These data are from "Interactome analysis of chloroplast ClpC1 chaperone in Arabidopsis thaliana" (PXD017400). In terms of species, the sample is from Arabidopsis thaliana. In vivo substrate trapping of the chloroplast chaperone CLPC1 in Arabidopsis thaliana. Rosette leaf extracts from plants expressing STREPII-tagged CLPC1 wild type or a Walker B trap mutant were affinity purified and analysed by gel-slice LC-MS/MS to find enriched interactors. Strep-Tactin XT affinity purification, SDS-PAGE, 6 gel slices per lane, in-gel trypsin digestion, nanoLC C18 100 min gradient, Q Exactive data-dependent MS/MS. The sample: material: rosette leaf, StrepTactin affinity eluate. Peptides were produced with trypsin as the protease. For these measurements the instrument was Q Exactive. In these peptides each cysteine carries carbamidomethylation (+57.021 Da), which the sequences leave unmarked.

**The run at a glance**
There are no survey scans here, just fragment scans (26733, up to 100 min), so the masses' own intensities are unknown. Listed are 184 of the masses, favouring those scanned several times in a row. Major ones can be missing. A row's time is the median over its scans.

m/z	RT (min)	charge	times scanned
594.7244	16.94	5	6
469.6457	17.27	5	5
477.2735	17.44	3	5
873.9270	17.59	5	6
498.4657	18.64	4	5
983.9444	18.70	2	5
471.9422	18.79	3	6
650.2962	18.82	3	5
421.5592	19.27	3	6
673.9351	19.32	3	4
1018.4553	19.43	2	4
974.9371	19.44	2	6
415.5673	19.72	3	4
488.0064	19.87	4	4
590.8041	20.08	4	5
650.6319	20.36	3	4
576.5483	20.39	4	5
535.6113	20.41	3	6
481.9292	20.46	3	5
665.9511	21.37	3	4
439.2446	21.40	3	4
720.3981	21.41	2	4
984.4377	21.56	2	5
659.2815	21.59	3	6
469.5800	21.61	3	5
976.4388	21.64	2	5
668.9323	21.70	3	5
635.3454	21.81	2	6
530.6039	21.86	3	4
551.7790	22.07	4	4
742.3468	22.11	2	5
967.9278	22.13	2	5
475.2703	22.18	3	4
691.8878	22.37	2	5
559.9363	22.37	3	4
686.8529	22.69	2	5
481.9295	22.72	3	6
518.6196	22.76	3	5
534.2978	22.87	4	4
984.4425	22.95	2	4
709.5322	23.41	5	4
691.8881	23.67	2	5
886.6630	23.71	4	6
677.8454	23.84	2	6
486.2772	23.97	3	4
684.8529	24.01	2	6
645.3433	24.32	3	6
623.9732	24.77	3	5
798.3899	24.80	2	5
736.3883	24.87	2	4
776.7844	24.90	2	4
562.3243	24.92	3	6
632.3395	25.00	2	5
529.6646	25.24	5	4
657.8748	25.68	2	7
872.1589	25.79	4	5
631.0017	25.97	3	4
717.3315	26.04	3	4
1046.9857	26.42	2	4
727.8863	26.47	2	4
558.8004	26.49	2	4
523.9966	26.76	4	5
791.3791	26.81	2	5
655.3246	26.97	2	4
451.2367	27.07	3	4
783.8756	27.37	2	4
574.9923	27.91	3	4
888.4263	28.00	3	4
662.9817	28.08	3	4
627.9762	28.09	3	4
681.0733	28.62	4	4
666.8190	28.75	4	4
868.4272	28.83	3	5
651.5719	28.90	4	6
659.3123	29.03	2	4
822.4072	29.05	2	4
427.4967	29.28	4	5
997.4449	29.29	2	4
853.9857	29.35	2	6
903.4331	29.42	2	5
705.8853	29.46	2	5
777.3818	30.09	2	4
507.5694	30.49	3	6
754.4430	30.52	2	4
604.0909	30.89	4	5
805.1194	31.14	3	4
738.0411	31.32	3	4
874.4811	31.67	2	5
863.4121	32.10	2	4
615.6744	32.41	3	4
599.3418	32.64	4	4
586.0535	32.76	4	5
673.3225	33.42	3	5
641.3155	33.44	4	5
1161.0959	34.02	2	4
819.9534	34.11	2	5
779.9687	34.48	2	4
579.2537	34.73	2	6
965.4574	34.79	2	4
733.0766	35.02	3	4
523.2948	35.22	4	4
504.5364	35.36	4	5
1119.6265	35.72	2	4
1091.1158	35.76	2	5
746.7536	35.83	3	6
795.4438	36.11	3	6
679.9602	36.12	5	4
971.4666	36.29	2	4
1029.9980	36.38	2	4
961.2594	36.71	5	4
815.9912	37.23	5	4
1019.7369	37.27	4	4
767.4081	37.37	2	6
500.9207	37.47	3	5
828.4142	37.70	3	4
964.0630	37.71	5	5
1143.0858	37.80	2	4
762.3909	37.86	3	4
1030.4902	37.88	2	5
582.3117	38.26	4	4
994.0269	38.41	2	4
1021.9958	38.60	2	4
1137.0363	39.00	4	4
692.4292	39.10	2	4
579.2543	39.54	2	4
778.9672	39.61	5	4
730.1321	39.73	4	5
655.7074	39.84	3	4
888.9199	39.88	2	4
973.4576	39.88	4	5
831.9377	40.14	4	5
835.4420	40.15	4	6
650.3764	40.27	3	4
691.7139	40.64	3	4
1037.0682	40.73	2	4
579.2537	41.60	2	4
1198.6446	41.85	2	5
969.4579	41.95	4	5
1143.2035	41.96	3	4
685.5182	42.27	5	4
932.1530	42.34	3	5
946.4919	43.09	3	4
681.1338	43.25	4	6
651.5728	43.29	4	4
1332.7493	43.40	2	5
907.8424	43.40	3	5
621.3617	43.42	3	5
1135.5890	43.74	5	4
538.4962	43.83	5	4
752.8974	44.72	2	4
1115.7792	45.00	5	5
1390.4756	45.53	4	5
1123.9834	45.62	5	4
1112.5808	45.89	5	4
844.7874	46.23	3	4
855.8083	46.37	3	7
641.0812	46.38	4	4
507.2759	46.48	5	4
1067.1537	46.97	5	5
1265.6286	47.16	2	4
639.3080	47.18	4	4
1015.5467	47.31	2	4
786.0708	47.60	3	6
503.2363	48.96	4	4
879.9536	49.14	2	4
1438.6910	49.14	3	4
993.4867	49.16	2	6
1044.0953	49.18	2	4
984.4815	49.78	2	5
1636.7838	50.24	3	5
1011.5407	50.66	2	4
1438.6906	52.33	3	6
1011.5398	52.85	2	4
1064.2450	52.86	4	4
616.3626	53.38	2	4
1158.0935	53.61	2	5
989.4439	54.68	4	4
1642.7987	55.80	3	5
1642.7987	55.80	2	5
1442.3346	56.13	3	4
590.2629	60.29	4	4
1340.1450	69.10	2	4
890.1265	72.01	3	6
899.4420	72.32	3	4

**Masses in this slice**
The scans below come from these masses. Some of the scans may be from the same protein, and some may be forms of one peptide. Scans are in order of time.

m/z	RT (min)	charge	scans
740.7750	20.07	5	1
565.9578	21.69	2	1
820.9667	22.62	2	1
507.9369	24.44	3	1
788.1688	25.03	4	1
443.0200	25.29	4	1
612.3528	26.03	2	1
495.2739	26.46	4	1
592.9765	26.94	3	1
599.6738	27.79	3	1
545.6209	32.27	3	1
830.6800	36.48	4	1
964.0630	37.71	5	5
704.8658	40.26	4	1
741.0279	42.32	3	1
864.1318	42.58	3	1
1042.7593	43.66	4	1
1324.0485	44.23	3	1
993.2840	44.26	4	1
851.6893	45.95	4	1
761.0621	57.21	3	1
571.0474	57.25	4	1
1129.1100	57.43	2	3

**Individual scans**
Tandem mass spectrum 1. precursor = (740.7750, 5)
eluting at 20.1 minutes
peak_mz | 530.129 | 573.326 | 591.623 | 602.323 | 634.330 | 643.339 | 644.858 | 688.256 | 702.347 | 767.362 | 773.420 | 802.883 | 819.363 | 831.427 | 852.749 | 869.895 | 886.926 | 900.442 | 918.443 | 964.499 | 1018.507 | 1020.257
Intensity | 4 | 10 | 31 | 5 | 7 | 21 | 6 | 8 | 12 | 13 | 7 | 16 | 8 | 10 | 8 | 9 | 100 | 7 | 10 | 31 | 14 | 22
Peak assignments:
m/z 573.326: y5
m/z 1018.507: y10
m/z 767.362: y14^2
m/z 802.883: y15^2
m/z 886.926: y17^2
m/z 591.623: y17^3
m/z 819.363: b7
m/z 918.443: b8
m/z 702.347: b12^2
m/z 964.499: b17^2
m/z 643.339: b17^3
m/z 900.442: b8-H2O
Candidate: KEETTTEVKVEEEKPAVPAAEEEKSSEAAPVETK, about even, 60%
Source protein: Patellin-1 (PATL1, Q56WK6), if the peptide is right

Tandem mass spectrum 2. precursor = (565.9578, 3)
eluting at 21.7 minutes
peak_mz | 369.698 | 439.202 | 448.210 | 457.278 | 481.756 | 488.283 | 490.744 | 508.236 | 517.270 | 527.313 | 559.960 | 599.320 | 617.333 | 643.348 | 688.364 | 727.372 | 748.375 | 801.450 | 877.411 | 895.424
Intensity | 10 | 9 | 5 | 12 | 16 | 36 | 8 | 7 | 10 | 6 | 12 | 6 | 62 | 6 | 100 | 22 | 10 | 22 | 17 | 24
Peak assignments:
m/z 488.283: y4
m/z 617.333: y5
m/z 688.364: y6
m/z 801.450: y7
m/z 727.372: y12^2
m/z 895.424: b7
m/z 448.210: b7^2
m/z 599.320: y5-H2O
m/z 748.375: b6-H2O
m/z 877.411: b7-H2O
m/z 439.202: b7-H2O^2
m/z 559.960: precursor-H2O^3
Candidate: ELHEKEEIAEEIAR, highly likely, 90%
Source protein: Vacuolar-sorting protein BRO1 (BRO1, F4HXZ1)

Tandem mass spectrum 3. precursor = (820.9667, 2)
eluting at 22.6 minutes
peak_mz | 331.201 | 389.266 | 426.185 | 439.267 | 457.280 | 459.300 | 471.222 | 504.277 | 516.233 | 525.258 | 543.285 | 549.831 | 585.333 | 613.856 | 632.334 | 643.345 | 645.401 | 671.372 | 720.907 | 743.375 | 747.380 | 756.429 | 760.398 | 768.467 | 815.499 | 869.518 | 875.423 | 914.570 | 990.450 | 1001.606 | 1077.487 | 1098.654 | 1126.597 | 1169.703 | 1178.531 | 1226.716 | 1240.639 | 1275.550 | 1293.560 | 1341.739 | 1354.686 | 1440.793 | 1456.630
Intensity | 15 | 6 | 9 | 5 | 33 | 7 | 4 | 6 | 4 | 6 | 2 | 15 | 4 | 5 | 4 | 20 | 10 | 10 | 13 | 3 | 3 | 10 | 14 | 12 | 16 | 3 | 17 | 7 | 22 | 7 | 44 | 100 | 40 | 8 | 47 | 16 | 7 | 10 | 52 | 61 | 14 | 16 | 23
Peak assignments:
m/z 331.201: y3
m/z 459.300: y4
m/z 645.401: y6
m/z 815.499: y8
m/z 914.570: y9
m/z 1001.606: y10
m/z 1098.654: y11
m/z 549.831: y11^2
m/z 1169.703: y12
m/z 1226.716: y13
m/z 613.856: y13^2
m/z 1341.739: y14
m/z 671.372: y14^2
m/z 1440.793: y15
m/z 720.907: y15^2
m/z 543.285: b6
m/z 525.258: b6-H2O
Candidate: VTVN[Deamidated]GAPSVGISVKPSK, almost certain, 99%
Source protein: Subtilisin-like protease SBT1.8 (SBT1.8, Q9ZUF6)

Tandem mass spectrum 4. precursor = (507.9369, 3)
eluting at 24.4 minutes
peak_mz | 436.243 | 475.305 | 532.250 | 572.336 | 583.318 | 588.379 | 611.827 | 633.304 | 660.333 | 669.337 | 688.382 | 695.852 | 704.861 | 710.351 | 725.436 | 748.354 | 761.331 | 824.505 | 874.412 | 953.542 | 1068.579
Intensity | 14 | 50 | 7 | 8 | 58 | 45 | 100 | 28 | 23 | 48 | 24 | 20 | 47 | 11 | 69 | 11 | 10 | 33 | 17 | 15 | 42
Peak assignments:
m/z 588.379: y6
m/z 725.436: y7
m/z 824.505: y8
m/z 953.542: y9
m/z 1068.579: y10
m/z 583.318: y11^2
m/z 611.827: y12^2
m/z 669.337: y13^2
m/z 704.861: y14^2
m/z 660.333: y13-H2O^2
m/z 695.852: y14-H2O^2
Candidate: IADGPDEVHLGTIGK, almost certain, 99%
Source protein: Probable acyl-CoA dehydrogenase IBR3 (IBR3, Q8RWZ3)

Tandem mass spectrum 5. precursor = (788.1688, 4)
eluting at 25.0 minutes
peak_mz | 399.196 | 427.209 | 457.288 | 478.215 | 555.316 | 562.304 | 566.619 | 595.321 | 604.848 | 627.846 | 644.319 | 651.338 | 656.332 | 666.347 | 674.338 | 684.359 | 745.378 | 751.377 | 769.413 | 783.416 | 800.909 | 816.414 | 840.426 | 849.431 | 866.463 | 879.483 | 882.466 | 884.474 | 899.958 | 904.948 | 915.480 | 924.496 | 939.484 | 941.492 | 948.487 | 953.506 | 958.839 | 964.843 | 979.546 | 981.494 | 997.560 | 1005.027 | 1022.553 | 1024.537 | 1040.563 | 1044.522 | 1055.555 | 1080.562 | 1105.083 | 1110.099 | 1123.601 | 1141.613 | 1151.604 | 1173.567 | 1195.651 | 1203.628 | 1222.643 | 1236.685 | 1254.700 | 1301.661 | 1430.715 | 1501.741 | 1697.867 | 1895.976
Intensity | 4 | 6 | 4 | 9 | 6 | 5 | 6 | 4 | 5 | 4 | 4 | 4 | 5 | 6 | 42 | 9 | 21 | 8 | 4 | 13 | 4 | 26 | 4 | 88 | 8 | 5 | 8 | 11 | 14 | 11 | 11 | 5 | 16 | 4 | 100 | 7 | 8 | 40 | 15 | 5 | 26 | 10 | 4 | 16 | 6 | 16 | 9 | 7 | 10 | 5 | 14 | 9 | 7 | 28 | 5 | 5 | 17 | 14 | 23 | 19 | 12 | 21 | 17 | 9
Peak assignments:
m/z 478.215: y4
m/z 674.338: y6
m/z 745.378: y7
m/z 816.414: y8
m/z 915.480: y9
m/z 1044.522: y10
m/z 1173.567: y11
m/z 1301.661: y12
m/z 651.338: y12^2
m/z 1430.715: y13
m/z 1501.741: y14
m/z 751.377: y14^2
m/z 800.909: y15^2
m/z 1697.867: y16
m/z 849.431: y16^2
m/z 566.619: y16^3
m/z 899.958: y17^2
m/z 1895.976: y18
m/z 948.487: y18^2
m/z 1005.027: y19^2
m/z 1055.555: y20^2
m/z 1105.083: y21^2
m/z 964.843: y27^3
m/z 684.359: b6
m/z 941.492: b8
m/z 1040.563: b9
m/z 1141.613: b10
m/z 1254.700: b11
m/z 627.846: b11^2
m/z 958.839: b27^3
m/z 656.332: y6-H2O
m/z 840.426: y16-H2O^2
m/z 939.484: y18-H2O^2
m/z 666.347: b6-H2O
m/z 1022.553: b9-H2O
m/z 1123.601: b10-H2O
m/z 562.304: b10-H2O^2
m/z 1236.685: b11-H2O
m/z 555.316: PITDK internal
Candidate: EKPITDKEVTIPTPVAEKEEVAAPVSDEK, almost certain, 99%
Source protein: Patellin-1 (PATL1, Q56WK6)

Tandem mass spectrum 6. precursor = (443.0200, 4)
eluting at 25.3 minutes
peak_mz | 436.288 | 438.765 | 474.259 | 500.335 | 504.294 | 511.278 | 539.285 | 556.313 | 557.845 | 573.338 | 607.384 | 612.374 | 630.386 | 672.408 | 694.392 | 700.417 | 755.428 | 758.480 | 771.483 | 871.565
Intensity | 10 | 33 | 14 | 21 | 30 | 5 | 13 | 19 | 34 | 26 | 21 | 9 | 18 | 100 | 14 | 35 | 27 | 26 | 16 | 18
Peak assignments:
m/z 630.386: y5
m/z 758.480: y6
m/z 871.565: y7
m/z 436.288: y7^2
m/z 500.335: y8^2
m/z 557.845: y9^2
m/z 607.384: y10^2
m/z 700.417: y12^2
m/z 556.313: b5
m/z 612.374: y5-H2O
m/z 539.285: b5-NH3
m/z 438.765: precursor-NH3^4
Candidate: KLQGEVDKLKEQILK, almost certain, 99%
Source protein: Acetyl-coenzyme A carboxylase carboxyl transferase subunit alpha, chloroplastic (CAC3, Q9LD43)

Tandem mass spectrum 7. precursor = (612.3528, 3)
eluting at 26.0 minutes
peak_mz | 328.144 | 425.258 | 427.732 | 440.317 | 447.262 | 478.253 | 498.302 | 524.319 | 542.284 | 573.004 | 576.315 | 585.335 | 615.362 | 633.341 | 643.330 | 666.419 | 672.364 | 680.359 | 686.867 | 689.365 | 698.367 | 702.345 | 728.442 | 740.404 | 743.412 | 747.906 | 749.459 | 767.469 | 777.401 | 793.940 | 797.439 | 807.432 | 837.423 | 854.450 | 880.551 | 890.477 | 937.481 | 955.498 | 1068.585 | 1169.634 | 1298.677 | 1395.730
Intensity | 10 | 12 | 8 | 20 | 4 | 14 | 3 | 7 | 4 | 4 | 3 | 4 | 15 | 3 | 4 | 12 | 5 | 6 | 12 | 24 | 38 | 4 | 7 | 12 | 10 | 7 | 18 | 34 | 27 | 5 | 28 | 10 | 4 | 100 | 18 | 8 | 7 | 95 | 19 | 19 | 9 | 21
Peak assignments:
m/z 425.258: y3
m/z 740.404: y6
m/z 797.439: y7
m/z 854.450: y8
m/z 427.732: y8^2
m/z 955.498: y9
m/z 478.253: y9^2
m/z 1068.585: y10
m/z 1169.634: y11
m/z 1298.677: y12
m/z 1395.730: y13
m/z 698.367: y13^2
m/z 747.906: y14^2
m/z 440.317: b4
m/z 666.419: b6
m/z 767.469: b7
m/z 880.551: b8
m/z 837.423: y8-NH3
m/z 937.481: y9-H2O
m/z 576.315: y11-H2O^2
m/z 689.365: y13-H2O^2
m/z 749.459: b7-H2O
m/z 542.284: PETLT internal
Candidate: KLVVPETLTGGESVHLR, almost certain, 99%
Source protein: 4-alpha-glucanotransferase DPE2 (DPE2, Q8RXD9)

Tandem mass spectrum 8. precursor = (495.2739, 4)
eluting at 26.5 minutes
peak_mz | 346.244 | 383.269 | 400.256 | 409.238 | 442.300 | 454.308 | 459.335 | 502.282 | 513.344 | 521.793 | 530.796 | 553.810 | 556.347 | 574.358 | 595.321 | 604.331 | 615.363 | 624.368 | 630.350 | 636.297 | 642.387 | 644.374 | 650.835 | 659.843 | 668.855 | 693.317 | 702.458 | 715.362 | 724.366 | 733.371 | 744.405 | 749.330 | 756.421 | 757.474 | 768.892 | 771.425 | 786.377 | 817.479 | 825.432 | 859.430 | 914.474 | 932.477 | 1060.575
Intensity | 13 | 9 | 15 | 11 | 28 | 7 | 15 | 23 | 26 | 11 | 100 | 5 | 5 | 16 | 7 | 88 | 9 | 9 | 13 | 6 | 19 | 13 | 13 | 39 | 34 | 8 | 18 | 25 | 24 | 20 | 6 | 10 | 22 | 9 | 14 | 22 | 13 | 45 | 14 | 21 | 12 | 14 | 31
Peak assignments:
m/z 346.244: y3
m/z 459.335: y4
m/z 574.358: y5
m/z 702.458: y6
m/z 817.479: y7
m/z 409.238: y7^2
m/z 502.282: y8^2
m/z 1060.575: y9
m/z 530.796: y9^2
m/z 604.331: y10^2
m/z 668.855: y11^2
m/z 733.371: y12^2
m/z 768.892: y13^2
m/z 825.432: y14^2
m/z 442.300: b4
m/z 513.344: b5
m/z 642.387: b6
m/z 771.425: b7
m/z 556.347: y5-H2O
m/z 521.793: y9-H2O^2
m/z 595.321: y10-H2O^2
m/z 659.843: y11-H2O^2
m/z 724.366: y12-H2O^2
m/z 624.368: b6-H2O
Candidate: SKILAEEFGWDKDLAKK, almost certain, 99%
Source protein: Elongation factor 2 (LOS1, Q9ASR1)

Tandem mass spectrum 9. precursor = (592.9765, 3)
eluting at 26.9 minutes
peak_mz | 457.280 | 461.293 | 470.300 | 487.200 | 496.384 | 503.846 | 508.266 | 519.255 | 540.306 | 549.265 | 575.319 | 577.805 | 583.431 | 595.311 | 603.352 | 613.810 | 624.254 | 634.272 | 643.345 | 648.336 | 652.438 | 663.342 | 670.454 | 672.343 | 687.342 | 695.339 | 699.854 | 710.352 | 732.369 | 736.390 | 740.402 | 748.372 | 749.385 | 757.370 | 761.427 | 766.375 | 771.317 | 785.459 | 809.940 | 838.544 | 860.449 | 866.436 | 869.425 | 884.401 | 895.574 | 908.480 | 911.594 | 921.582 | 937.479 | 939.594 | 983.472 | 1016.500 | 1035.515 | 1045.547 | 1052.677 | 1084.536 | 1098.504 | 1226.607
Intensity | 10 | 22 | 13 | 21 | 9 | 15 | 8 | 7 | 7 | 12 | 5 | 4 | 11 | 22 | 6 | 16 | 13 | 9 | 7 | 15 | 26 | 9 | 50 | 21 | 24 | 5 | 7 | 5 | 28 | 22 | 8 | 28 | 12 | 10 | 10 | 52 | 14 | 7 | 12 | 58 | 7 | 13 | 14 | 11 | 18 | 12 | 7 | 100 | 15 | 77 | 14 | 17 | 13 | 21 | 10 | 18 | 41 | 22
Peak assignments:
m/z 595.311: y5
m/z 732.369: y6
m/z 869.425: y7
m/z 1016.500: y8
m/z 672.343: y11^2
m/z 736.390: y12^2
m/z 549.265: b5
m/z 648.336: b6
m/z 761.427: b7
m/z 908.480: b8
m/z 1045.547: b9
m/z 766.375: b13^2
m/z 663.342: y11-H2O^2
m/z 699.854: b12-H2O^2
m/z 757.370: b13-H2O^2
Candidate: SAFKDVIFHHSFDVK, almost certain, 99%
Source protein: 4-alpha-glucanotransferase DPE2 (DPE2, Q8RXD9)

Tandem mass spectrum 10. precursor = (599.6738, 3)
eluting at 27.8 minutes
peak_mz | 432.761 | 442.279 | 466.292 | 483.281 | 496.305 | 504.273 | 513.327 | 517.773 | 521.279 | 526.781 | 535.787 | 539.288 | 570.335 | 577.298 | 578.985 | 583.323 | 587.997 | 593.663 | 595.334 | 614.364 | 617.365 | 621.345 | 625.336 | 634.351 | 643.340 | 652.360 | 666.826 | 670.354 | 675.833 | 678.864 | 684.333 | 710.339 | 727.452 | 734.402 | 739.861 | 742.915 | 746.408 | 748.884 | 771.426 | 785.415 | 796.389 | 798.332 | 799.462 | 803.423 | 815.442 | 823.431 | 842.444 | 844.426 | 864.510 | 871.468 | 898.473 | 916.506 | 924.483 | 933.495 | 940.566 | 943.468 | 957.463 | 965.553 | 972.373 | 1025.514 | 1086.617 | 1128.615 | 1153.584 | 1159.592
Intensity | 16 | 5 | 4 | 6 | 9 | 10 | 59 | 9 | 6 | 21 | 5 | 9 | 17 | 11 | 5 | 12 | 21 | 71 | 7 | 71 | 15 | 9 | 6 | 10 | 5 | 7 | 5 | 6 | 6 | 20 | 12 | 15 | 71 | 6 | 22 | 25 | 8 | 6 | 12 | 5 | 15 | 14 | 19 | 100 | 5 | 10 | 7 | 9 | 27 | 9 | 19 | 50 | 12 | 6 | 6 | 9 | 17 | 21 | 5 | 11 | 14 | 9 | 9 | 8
Peak assignments:
m/z 614.364: y5
m/z 727.452: y6
m/z 864.510: y7
m/z 432.761: y7^2
m/z 965.553: y8
m/z 483.281: y8^2
m/z 1128.615: y9
m/z 621.345: y10^2
m/z 678.864: y11^2
m/z 742.915: y12^2
m/z 799.462: y13^2
m/z 933.495: b8
m/z 535.787: b9^2
m/z 670.354: y11-NH3^2
m/z 734.402: y12-NH3^2
m/z 539.288: b5-NH3
m/z 652.360: b6-NH3
m/z 815.442: b7-NH3
m/z 526.781: b9-H2O^2
m/z 583.323: b10-H2O^2
m/z 803.423: b14-NH3^2
m/z 593.663: precursor-H2O^3
Candidate: QALKDLYTHLTPIQR, almost certain, 99%
Source protein: Acetyl-coenzyme A carboxylase carboxyl transferase subunit alpha, chloroplastic (CAC3, Q9LD43)

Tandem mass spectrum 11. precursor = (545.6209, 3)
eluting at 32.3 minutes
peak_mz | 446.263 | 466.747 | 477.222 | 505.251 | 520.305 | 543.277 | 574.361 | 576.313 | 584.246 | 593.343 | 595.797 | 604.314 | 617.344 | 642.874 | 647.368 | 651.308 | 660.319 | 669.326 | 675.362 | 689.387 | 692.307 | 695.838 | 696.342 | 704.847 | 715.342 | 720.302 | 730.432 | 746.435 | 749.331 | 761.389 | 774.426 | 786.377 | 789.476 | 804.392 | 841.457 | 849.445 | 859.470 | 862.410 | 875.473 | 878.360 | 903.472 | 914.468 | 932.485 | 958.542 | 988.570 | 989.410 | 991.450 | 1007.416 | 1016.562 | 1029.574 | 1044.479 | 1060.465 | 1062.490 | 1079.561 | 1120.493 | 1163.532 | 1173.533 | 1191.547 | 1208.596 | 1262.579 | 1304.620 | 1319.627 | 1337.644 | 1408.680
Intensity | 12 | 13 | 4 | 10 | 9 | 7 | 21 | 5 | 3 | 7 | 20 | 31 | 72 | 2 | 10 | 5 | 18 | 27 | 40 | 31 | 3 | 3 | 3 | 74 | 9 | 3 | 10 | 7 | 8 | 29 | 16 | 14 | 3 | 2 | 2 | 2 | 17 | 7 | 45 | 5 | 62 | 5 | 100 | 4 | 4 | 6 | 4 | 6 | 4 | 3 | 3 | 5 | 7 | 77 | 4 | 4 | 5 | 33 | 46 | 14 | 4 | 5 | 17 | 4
Peak assignments:
m/z 446.263: y4
m/z 574.361: y5
m/z 689.387: y6
m/z 875.473: y7
m/z 932.485: y8
m/z 466.747: y8^2
m/z 1079.561: y9
m/z 1208.596: y10
m/z 1337.644: y11
m/z 669.326: y11^2
m/z 1408.680: y12
m/z 704.847: y12^2
m/z 761.389: y13^2
m/z 1304.620: b11
m/z 914.468: y8-H2O
m/z 595.797: y10-H2O^2
m/z 1319.627: y11-H2O
m/z 660.319: y11-H2O^2
m/z 695.838: y12-H2O^2
m/z 696.342: y12-NH3^2
Candidate: ILAEEFGWDKDLAK, almost certain, 99%
Source protein: Elongation factor 2 (LOS1, Q9ASR1)

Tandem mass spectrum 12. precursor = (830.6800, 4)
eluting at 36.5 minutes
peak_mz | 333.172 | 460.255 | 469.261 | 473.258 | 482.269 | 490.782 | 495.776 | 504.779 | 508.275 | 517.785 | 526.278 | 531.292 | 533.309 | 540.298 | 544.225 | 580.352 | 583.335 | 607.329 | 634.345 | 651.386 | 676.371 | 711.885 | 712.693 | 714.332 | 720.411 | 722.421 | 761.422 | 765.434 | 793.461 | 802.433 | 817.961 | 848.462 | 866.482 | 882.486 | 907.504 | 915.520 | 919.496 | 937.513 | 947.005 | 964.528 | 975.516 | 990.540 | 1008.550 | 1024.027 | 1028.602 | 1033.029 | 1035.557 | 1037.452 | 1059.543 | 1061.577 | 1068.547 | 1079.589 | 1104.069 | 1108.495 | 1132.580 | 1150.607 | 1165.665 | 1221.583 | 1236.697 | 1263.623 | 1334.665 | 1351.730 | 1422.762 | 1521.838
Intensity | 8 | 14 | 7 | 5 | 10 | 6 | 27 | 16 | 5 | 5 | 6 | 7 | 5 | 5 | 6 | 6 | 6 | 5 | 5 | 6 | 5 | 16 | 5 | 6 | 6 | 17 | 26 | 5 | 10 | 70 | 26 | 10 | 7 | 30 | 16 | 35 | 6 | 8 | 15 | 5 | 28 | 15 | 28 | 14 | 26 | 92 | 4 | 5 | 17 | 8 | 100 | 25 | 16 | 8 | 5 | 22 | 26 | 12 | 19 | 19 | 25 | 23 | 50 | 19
Peak assignments: none made
Candidate: unidentified

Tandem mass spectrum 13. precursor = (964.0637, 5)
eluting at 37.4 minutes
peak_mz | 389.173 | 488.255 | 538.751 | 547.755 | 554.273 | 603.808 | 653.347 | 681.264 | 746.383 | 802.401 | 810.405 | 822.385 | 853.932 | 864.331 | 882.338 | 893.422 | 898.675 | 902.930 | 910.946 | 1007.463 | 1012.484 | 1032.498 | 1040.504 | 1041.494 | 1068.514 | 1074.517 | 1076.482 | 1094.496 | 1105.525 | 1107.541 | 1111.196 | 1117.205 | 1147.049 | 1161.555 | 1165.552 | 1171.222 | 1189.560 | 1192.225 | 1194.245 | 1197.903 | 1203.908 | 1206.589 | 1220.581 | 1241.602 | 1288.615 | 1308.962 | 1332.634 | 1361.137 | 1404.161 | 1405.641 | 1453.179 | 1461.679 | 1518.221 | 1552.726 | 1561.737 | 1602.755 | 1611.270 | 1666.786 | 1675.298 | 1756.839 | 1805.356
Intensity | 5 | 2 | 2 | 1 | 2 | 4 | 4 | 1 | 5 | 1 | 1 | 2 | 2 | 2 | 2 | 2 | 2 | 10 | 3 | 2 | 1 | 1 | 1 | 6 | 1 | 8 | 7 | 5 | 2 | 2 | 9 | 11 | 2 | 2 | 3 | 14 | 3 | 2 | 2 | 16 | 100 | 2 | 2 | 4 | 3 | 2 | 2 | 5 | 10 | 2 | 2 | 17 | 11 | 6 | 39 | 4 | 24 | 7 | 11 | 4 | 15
Peak assignments: none made
Candidate: no confident match

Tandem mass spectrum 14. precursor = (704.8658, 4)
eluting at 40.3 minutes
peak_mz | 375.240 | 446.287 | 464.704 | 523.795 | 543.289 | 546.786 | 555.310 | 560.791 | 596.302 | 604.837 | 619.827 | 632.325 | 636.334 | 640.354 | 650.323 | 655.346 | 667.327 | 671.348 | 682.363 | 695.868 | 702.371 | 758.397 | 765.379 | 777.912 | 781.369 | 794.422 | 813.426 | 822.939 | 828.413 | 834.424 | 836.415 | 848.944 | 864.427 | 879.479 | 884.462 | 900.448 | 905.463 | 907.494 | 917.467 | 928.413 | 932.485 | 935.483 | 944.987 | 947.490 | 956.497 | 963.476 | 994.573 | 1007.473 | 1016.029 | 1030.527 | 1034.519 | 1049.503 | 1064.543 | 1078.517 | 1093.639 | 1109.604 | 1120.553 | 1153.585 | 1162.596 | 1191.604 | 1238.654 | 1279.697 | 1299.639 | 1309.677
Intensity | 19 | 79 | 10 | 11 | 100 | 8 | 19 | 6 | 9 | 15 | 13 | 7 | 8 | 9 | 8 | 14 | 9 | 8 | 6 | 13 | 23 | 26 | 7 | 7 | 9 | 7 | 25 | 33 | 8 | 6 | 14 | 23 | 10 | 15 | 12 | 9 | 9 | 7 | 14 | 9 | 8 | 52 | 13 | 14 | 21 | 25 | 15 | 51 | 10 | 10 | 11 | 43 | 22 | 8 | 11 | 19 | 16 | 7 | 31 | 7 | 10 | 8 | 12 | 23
Peak assignments:
m/z 543.289: y5
m/z 671.348: y6
m/z 905.463: y8
m/z 1049.503: y10
m/z 1162.596: y11
m/z 1299.639: y12
m/z 650.323: y12^2
m/z 777.912: y15^2
m/z 813.426: y16^2
m/z 848.944: y17^2
m/z 1007.473: b9
m/z 1120.553: b10
m/z 1191.604: b11
m/z 596.302: b11^2
m/z 667.327: b13^2
m/z 884.462: b17^2
m/z 956.497: b19^2
m/z 932.485: y19-NH3^2
m/z 947.490: b19-H2O^2
m/z 1064.543: b21-H2O^2
Candidate: LYEEKGTDALAAALAHLSGFSQPPSSR, highly likely, 90%
Source protein: DEAD-box ATP-dependent RNA helicase 3, chloroplastic (RH3, Q8L7S8)

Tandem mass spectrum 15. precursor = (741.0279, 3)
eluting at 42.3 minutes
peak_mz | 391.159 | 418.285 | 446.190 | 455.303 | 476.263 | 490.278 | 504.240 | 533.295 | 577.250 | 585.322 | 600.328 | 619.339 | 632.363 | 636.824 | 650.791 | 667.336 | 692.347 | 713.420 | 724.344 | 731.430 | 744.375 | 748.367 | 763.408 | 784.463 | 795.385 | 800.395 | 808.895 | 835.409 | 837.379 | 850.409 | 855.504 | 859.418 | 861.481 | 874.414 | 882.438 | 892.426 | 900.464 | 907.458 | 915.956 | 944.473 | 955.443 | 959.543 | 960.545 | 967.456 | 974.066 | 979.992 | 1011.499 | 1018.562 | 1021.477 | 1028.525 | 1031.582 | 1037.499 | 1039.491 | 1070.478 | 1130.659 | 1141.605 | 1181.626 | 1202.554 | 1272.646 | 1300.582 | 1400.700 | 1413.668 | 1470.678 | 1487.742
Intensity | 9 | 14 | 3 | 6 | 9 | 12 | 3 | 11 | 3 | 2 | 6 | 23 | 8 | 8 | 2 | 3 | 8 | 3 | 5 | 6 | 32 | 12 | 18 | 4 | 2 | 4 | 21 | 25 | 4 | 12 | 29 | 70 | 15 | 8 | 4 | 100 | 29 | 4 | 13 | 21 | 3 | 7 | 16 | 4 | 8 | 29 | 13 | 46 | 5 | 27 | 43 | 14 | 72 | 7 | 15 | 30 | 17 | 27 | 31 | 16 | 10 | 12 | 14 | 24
Peak assignments:
m/z 533.295: y5
m/z 632.363: y6
m/z 763.408: y7
m/z 900.464: y8
m/z 1028.525: y9
m/z 1141.605: y10
m/z 1272.646: y11
m/z 636.824: y11^2
m/z 1400.700: y12
m/z 1487.742: y13
m/z 744.375: y13^2
m/z 808.895: y14^2
m/z 859.418: y15^2
m/z 915.956: y16^2
m/z 944.473: y17^2
m/z 979.992: y18^2
m/z 1037.499: y19^2
m/z 391.159: b4
m/z 504.240: b5
m/z 1011.499: y9-NH3
m/z 692.347: y12-NH3^2
m/z 850.409: y15-H2O^2
m/z 907.458: y16-NH3^2
m/z 446.190: TESQ internal
Candidate: FDAGLTESQMIQHMVDLASK, almost certain, 99%
Source protein: Glycine dehydrogenase (decarboxylating) 1, mitochondrial (GLDP1, Q94B78)
Probably mixed in: SELAKALAAYYFGSEEAMIR [z=3] - b7 713.420, y6 748.367, b8 784.463, y8 892.426, b10 1018.562, y9 1039.491, b11 1181.626, y10 1202.554

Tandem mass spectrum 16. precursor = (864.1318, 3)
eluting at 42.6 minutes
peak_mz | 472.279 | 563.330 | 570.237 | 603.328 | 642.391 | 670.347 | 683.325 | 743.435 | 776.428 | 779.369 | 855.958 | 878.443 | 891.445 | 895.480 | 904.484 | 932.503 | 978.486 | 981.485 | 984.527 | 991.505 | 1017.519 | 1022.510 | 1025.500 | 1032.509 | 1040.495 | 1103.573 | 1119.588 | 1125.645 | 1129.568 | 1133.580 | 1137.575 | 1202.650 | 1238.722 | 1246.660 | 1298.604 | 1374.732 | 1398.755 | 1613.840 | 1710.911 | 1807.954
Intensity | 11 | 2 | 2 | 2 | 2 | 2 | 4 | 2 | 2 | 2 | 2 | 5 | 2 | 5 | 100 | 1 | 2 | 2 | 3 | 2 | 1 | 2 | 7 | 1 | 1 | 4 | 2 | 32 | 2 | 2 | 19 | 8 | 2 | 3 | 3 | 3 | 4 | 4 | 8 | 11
Peak assignments:
m/z 1125.645: y9
m/z 563.330: y9^2
m/z 1238.722: y10
m/z 1398.755: y11
m/z 1613.840: y13
m/z 1710.911: y14
m/z 855.958: y14^2
m/z 1807.954: y15
m/z 904.484: y15^2
m/z 670.347: b7
m/z 895.480: y15-H2O^2
m/z 570.237: PPSQC internal
m/z 683.325: PPSQCI internal
Candidate: EVIGVDGIPPSQCIPEITHFILR, highly likely, 90%
Source protein: 4-alpha-glucanotransferase DPE2 (DPE2, Q8RXD9)

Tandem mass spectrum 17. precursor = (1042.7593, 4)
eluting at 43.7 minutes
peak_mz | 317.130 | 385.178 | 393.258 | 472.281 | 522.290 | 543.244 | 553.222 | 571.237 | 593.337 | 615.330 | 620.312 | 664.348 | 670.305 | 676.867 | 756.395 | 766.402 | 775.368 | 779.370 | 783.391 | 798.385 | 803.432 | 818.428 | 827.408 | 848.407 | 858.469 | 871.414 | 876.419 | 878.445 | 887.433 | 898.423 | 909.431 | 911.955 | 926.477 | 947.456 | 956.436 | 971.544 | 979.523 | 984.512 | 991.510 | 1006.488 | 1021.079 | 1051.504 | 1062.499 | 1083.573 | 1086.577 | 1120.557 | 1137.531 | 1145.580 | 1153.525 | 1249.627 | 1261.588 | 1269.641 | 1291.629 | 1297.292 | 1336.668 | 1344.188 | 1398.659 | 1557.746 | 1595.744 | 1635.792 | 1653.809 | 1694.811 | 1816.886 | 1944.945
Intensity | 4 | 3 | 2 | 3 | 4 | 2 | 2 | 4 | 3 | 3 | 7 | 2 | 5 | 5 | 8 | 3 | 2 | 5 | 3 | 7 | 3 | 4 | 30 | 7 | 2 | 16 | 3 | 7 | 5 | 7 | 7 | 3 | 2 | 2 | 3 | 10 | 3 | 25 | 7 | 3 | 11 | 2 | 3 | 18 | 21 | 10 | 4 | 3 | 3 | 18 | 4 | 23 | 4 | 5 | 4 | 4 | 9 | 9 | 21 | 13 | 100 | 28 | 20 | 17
Peak assignments:
m/z 522.290: y4
m/z 593.337: y5
m/z 756.395: y6
m/z 871.414: y7
m/z 984.512: y8
m/z 1083.573: y9
m/z 1269.641: y11
m/z 1398.659: y12
m/z 1653.809: y15
m/z 827.408: y15^2
m/z 1816.886: y16
m/z 1944.945: y17
m/z 615.330: b6
m/z 858.469: b8
m/z 971.544: b9
m/z 1086.577: b10
m/z 1249.627: b11
m/z 1336.668: b12
m/z 1595.744: b15
m/z 798.385: b15^2
m/z 1694.811: b16
m/z 956.436: b18^2
m/z 1062.499: b20^2
m/z 1635.792: y15-H2O
m/z 317.130: VCG internal
m/z 571.237: PGTEGE internal
Candidate: VVTSDLKDIDYSSGDVCGVLVQYPGTEGEVLDYAEFVK with an M+1 precursor, almost certain, 98%
Source protein: Glycine dehydrogenase (decarboxylating) 1, mitochondrial (GLDP1, Q94B78)

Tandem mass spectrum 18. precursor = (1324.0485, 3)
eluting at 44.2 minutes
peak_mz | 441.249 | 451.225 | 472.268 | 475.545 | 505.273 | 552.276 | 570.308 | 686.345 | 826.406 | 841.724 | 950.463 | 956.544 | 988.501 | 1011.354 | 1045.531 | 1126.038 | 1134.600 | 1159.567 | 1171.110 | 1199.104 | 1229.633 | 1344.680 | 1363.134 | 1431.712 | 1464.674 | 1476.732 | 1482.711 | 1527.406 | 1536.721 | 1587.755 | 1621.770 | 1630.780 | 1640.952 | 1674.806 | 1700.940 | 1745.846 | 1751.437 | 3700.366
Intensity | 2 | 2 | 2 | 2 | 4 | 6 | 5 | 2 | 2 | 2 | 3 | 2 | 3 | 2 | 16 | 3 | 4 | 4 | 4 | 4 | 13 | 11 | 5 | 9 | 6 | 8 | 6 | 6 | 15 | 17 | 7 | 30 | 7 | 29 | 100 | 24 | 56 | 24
Peak assignments:
m/z 505.273: y4
m/z 988.501: y9
m/z 1045.531: y10
m/z 1229.633: y12
m/z 1344.680: y13
m/z 1431.712: y14
m/z 1674.806: y16
m/z 1745.846: y17
m/z 1751.437: y34^2
m/z 451.225: b5-H2O
m/z 552.276: b6-H2O
Candidate: GPNTVTPEILKPDVIGPGVNILAGWSDAIGPTGLDKDSR, highly likely, 90%
Source protein: Subtilisin-like protease SBT1.8 (SBT1.8, Q9ZUF6)

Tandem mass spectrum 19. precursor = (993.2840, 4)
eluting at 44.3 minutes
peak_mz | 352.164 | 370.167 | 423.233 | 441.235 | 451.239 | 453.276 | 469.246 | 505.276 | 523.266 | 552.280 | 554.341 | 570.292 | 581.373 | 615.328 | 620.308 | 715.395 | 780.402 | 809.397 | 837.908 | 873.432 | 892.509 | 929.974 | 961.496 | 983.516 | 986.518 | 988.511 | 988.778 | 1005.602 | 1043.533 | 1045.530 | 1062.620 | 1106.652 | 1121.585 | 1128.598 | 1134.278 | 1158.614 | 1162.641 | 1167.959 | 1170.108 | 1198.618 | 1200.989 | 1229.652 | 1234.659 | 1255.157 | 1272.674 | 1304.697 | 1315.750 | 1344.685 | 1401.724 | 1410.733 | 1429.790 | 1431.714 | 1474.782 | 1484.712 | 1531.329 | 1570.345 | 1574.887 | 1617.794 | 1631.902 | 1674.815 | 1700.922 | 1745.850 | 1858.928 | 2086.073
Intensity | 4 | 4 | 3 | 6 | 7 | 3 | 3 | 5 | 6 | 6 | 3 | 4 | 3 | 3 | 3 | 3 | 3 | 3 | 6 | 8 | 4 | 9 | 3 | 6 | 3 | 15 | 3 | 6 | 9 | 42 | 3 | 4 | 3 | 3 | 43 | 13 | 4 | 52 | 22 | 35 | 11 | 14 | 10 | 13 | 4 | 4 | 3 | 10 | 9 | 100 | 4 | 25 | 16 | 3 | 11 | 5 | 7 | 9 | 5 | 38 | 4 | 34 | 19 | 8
The same neutral mass as scan 18, in a different charge state and at about the same time. Shared peaks include that scan's y4, y9, y10, y12, y13, y14, y16 and y17.
Peak assignments:
m/z 505.276: y4
m/z 620.308: y5
m/z 988.511: y9
m/z 1045.530: y10
m/z 523.266: y10^2
m/z 1158.614: y11
m/z 1229.652: y12
m/z 615.328: y12^2
m/z 1344.685: y13
m/z 1431.714: y14
m/z 1617.794: y15
m/z 809.397: y15^2
m/z 1674.815: y16
m/z 837.908: y16^2
m/z 1745.850: y17
m/z 873.432: y17^2
m/z 1858.928: y18
m/z 929.974: y18^2
m/z 986.518: y19^2
m/z 2086.073: y20
m/z 1043.533: y20^2
m/z 1121.585: y22^2
m/z 1170.108: y23^2
m/z 780.402: y23^3
m/z 1198.618: y24^2
m/z 1255.157: y25^2
m/z 1304.697: y26^2
m/z 1410.733: y28^2
m/z 1474.782: y29^2
m/z 983.516: y29^3
m/z 1531.329: y30^2
m/z 1700.922: y33^2
m/z 1134.278: y33^3
m/z 1167.959: y34^3
m/z 1200.989: y35^3
m/z 1234.659: y36^3
m/z 1272.674: y37^3
m/z 370.167: b4
m/z 469.246: b5
m/z 570.292: b6
m/z 1574.887: b15
m/z 1631.902: b16
m/z 1401.724: y28-H2O^2
m/z 352.164: b4-H2O
m/z 552.280: b6-H2O
m/z 988.778: precursor-H2O^4
m/z 441.235: TPEI internal
m/z 453.276: PEIL internal
Candidate: GPNTVTPEILKPDVIGPGVNILAGWSDAIGPTGLDKDSR, almost certain, 99%
Source protein: Subtilisin-like protease SBT1.8 (SBT1.8, Q9ZUF6)

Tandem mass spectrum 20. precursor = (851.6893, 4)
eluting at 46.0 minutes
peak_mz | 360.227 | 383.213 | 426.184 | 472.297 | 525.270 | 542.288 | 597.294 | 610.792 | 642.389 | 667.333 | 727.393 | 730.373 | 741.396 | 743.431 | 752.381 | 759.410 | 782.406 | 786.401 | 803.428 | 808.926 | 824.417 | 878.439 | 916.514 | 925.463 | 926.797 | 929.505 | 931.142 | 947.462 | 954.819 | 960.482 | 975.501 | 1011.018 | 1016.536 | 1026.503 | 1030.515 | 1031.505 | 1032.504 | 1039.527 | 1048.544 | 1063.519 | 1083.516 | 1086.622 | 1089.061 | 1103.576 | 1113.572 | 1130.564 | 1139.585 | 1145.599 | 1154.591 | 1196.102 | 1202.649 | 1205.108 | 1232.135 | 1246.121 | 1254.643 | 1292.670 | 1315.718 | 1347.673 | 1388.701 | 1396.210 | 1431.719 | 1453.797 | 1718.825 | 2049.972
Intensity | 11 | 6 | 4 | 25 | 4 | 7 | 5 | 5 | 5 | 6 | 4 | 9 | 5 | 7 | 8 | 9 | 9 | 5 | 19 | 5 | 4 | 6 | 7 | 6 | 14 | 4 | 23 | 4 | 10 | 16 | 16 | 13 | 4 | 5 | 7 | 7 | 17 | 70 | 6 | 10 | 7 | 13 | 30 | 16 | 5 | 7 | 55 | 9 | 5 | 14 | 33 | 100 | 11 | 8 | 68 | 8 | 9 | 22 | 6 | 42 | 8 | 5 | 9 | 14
Peak assignments:
m/z 759.410: y7
m/z 1048.544: y10
m/z 1145.599: y11
m/z 1292.670: y12
m/z 782.406: y14^2
m/z 975.501: y18^2
m/z 1011.018: y19^2
m/z 1039.527: y20^2
m/z 1089.061: y21^2
m/z 1139.585: y22^2
m/z 1205.108: y23^2
m/z 1254.643: y24^2
m/z 1347.673: y25^2
m/z 1396.210: y26^2
m/z 931.142: y26^3
m/z 1431.719: y27^2
m/z 954.819: y27^3
m/z 542.288: b6
m/z 960.482: y9-NH3
m/z 1030.515: y20-H2O^2
m/z 1130.564: y22-H2O^2
m/z 1196.102: y23-H2O^2
m/z 1246.121: y24-NH3^2
m/z 525.270: b6-NH3
m/z 878.439: b9-H2O
Candidate: ASVANVAPWVMTVGAGTLDRDFPAFANLGN[Deamidated]GKR, more likely than not, 70% / ASVANVAPWVMTVGAGTLDRDFPAFAN[Deamidated]LGNGKR, less likely, 20%
Source protein: Subtilisin-like protease SBT1.8 (SBT1.8, Q9ZUF6)

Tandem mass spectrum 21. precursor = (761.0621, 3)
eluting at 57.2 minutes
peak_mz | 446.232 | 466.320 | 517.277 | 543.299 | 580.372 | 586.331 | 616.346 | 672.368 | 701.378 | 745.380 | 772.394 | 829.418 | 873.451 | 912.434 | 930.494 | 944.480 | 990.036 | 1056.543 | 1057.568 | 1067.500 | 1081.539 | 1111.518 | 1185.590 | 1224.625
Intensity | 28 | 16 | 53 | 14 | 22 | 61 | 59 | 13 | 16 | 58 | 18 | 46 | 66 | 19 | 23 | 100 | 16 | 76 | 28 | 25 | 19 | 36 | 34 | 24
Peak assignments:
m/z 446.232: y4
m/z 517.277: y5
m/z 616.346: y6
m/z 745.380: y7
m/z 873.451: y8
m/z 944.480: y9
m/z 1057.568: y10
m/z 912.434: b9
m/z 1111.518: b12
m/z 1224.625: b13
Candidate: STLTDSLVAAAGIIAQEVAGDVR with an aluminium ion in place of three protons (+23.958 Da); the site is not settled, about even, 40%
Source protein: Elongation factor 2 (LOS1, Q9ASR1), if the peptide is right

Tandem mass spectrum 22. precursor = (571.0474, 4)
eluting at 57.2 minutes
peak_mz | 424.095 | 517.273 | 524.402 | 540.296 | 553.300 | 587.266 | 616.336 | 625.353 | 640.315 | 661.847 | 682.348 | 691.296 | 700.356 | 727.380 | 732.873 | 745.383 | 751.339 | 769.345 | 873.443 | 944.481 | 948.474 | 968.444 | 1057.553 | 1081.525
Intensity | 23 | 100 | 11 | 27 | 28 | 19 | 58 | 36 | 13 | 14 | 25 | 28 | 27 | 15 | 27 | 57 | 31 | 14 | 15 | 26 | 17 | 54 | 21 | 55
Peak assignments:
m/z 517.273: y5
m/z 616.336: y6
m/z 769.345: y7
m/z 968.444: y9
m/z 1081.525: y10
m/z 661.847: y13^2
m/z 732.873: y15^2
m/z 751.339: y7-H2O
m/z 587.266: b6-H2O
m/z 700.356: b7-H2O
Candidate: STLTDSLVAAAGIIAQEVAGDVR with an aluminium ion in place of three protons (+23.958 Da) (unlocalised), about even, 40%
Source protein: Elongation factor 2 (LOS1, Q9ASR1), if the peptide is right

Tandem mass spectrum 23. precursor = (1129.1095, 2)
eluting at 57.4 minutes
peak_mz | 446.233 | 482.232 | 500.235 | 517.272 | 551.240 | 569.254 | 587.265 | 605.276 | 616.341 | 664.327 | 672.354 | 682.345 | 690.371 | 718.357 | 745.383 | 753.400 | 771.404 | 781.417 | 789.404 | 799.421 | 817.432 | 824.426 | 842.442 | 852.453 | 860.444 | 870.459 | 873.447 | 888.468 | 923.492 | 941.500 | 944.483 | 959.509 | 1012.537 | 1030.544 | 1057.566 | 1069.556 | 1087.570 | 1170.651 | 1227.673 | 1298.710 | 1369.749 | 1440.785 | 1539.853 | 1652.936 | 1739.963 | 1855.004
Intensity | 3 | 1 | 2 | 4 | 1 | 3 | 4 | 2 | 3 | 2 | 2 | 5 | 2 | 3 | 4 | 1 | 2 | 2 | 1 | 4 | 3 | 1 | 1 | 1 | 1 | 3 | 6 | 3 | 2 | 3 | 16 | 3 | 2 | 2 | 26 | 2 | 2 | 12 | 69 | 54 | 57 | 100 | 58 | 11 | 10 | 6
Peak assignments:
m/z 446.233: y4
m/z 517.272: y5
m/z 616.341: y6
m/z 745.383: y7
m/z 873.447: y8
m/z 944.483: y9
m/z 1057.566: y10
m/z 1170.651: y11
m/z 1227.673: y12
m/z 1298.710: y13
m/z 1369.749: y14
m/z 1440.785: y15
m/z 1539.853: y16
m/z 1652.936: y17
m/z 1739.963: y18
m/z 1855.004: y19
m/z 605.276: b6
m/z 718.357: b7
m/z 817.432: b8
m/z 888.468: b9
m/z 959.509: b10
m/z 1030.544: b11
m/z 1087.570: b12
m/z 500.235: b5-H2O
m/z 587.265: b6-H2O
m/z 799.421: b8-H2O
m/z 870.459: b9-H2O
m/z 941.500: b10-H2O
m/z 1012.537: b11-H2O
m/z 1069.556: b12-H2O
m/z 690.371: a7
Candidate: STLTDSLVAAAGIIAQEVAGDVR, almost certain, 99%
Source protein: Elongation factor 2 (LOS1, Q9ASR1)

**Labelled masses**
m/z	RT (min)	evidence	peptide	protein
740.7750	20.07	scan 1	KEETTTEVKVEEEKPAVPAAEEEKSSEAAPVETK (uncertain)	PATL1, if the peptide is right
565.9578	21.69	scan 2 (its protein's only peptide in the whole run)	ELHEKEEIAEEIAR	BRO1 (rests on one peptide)
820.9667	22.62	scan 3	VTVN[Deamidated]GAPSVGISVKPSK	SBT1.8
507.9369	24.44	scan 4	IADGPDEVHLGTIGK	IBR3
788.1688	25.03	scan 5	EKPITDKEVTIPTPVAEKEEVAAPVSDEK	PATL1
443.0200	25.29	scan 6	KLQGEVDKLKEQILK	CAC3
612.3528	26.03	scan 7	KLVVPETLTGGESVHLR	DPE2
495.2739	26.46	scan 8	SKILAEEFGWDKDLAKK	LOS1
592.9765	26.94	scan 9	SAFKDVIFHHSFDVK	DPE2
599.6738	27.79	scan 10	QALKDLYTHLTPIQR	CAC3
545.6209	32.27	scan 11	ILAEEFGWDKDLAK	LOS1
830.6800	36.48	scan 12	unknown	-
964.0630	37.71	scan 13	unknown	-
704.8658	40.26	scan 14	LYEEKGTDALAAALAHLSGFSQPPSSR	RH3
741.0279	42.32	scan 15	FDAGLTESQMIQHMVDLASK	GLDP1
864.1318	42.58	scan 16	EVIGVDGIPPSQCIPEITHFILR	DPE2
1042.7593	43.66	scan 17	VVTSDLKDIDYSSGDVCGVLVQYPGTEGEVLDYAEFVK with an M+1 precursor	GLDP1
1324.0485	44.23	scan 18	GPNTVTPEILKPDVIGPGVNILAGWSDAIGPTGLDKDSR	SBT1.8
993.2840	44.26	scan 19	GPNTVTPEILKPDVIGPGVNILAGWSDAIGPTGLDKDSR	SBT1.8
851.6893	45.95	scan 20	ASVANVAPWVMTVGAGTLDRDFPAFANLGN[Deamidated]GKR (site uncertain)	SBT1.8
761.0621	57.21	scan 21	STLTDSLVAAAGIIAQEVAGDVR plus an aluminium ion in place of three protons (+23.958 Da), site not determined (only a guess)	LOS1, if the peptide is right
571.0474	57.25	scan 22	STLTDSLVAAAGIIAQEVAGDVR, carrying an aluminium ion in place of three protons (+23.958 Da) at an undetermined site (only a guess)	LOS1, if the peptide is right
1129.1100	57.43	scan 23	STLTDSLVAAAGIIAQEVAGDVR	LOS1

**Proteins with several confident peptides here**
- Scans 3, 18, 19 and 20: 3 peptides of Subtilisin-like protease SBT1.8 (SBT1.8, Q9ZUF6). These scans cover residues 316-348, 487-525 and 685-701 of its 754 residues.
- Scans 6 and 10: 2 peptides of Acetyl-coenzyme A carboxylase carboxyl transferase subunit alpha, chloroplastic (CAC3, Q9LD43). These scans cover residues 138-152 and 434-448 of its 769 residues.
- Scans 7, 9 and 16: 3 peptides of 4-alpha-glucanotransferase DPE2 (DPE2, Q8RXD9). These scans cover residues 101-117, 131-145 and 831-853 of its 955 residues.
- Scans 8, 11 and 23: 3 peptides of Elongation factor 2 (LOS1, Q9ASR1). These scans cover residues 33-55 and 617-633 of its 843 residues. Scans 21 and 22 may belong here too.
- Scans 15 and 17: 2 peptides of Glycine dehydrogenase (decarboxylating) 1, mitochondrial (GLDP1, Q94B78). These scans cover residues 125-144 and 264-301 of its 1037 residues.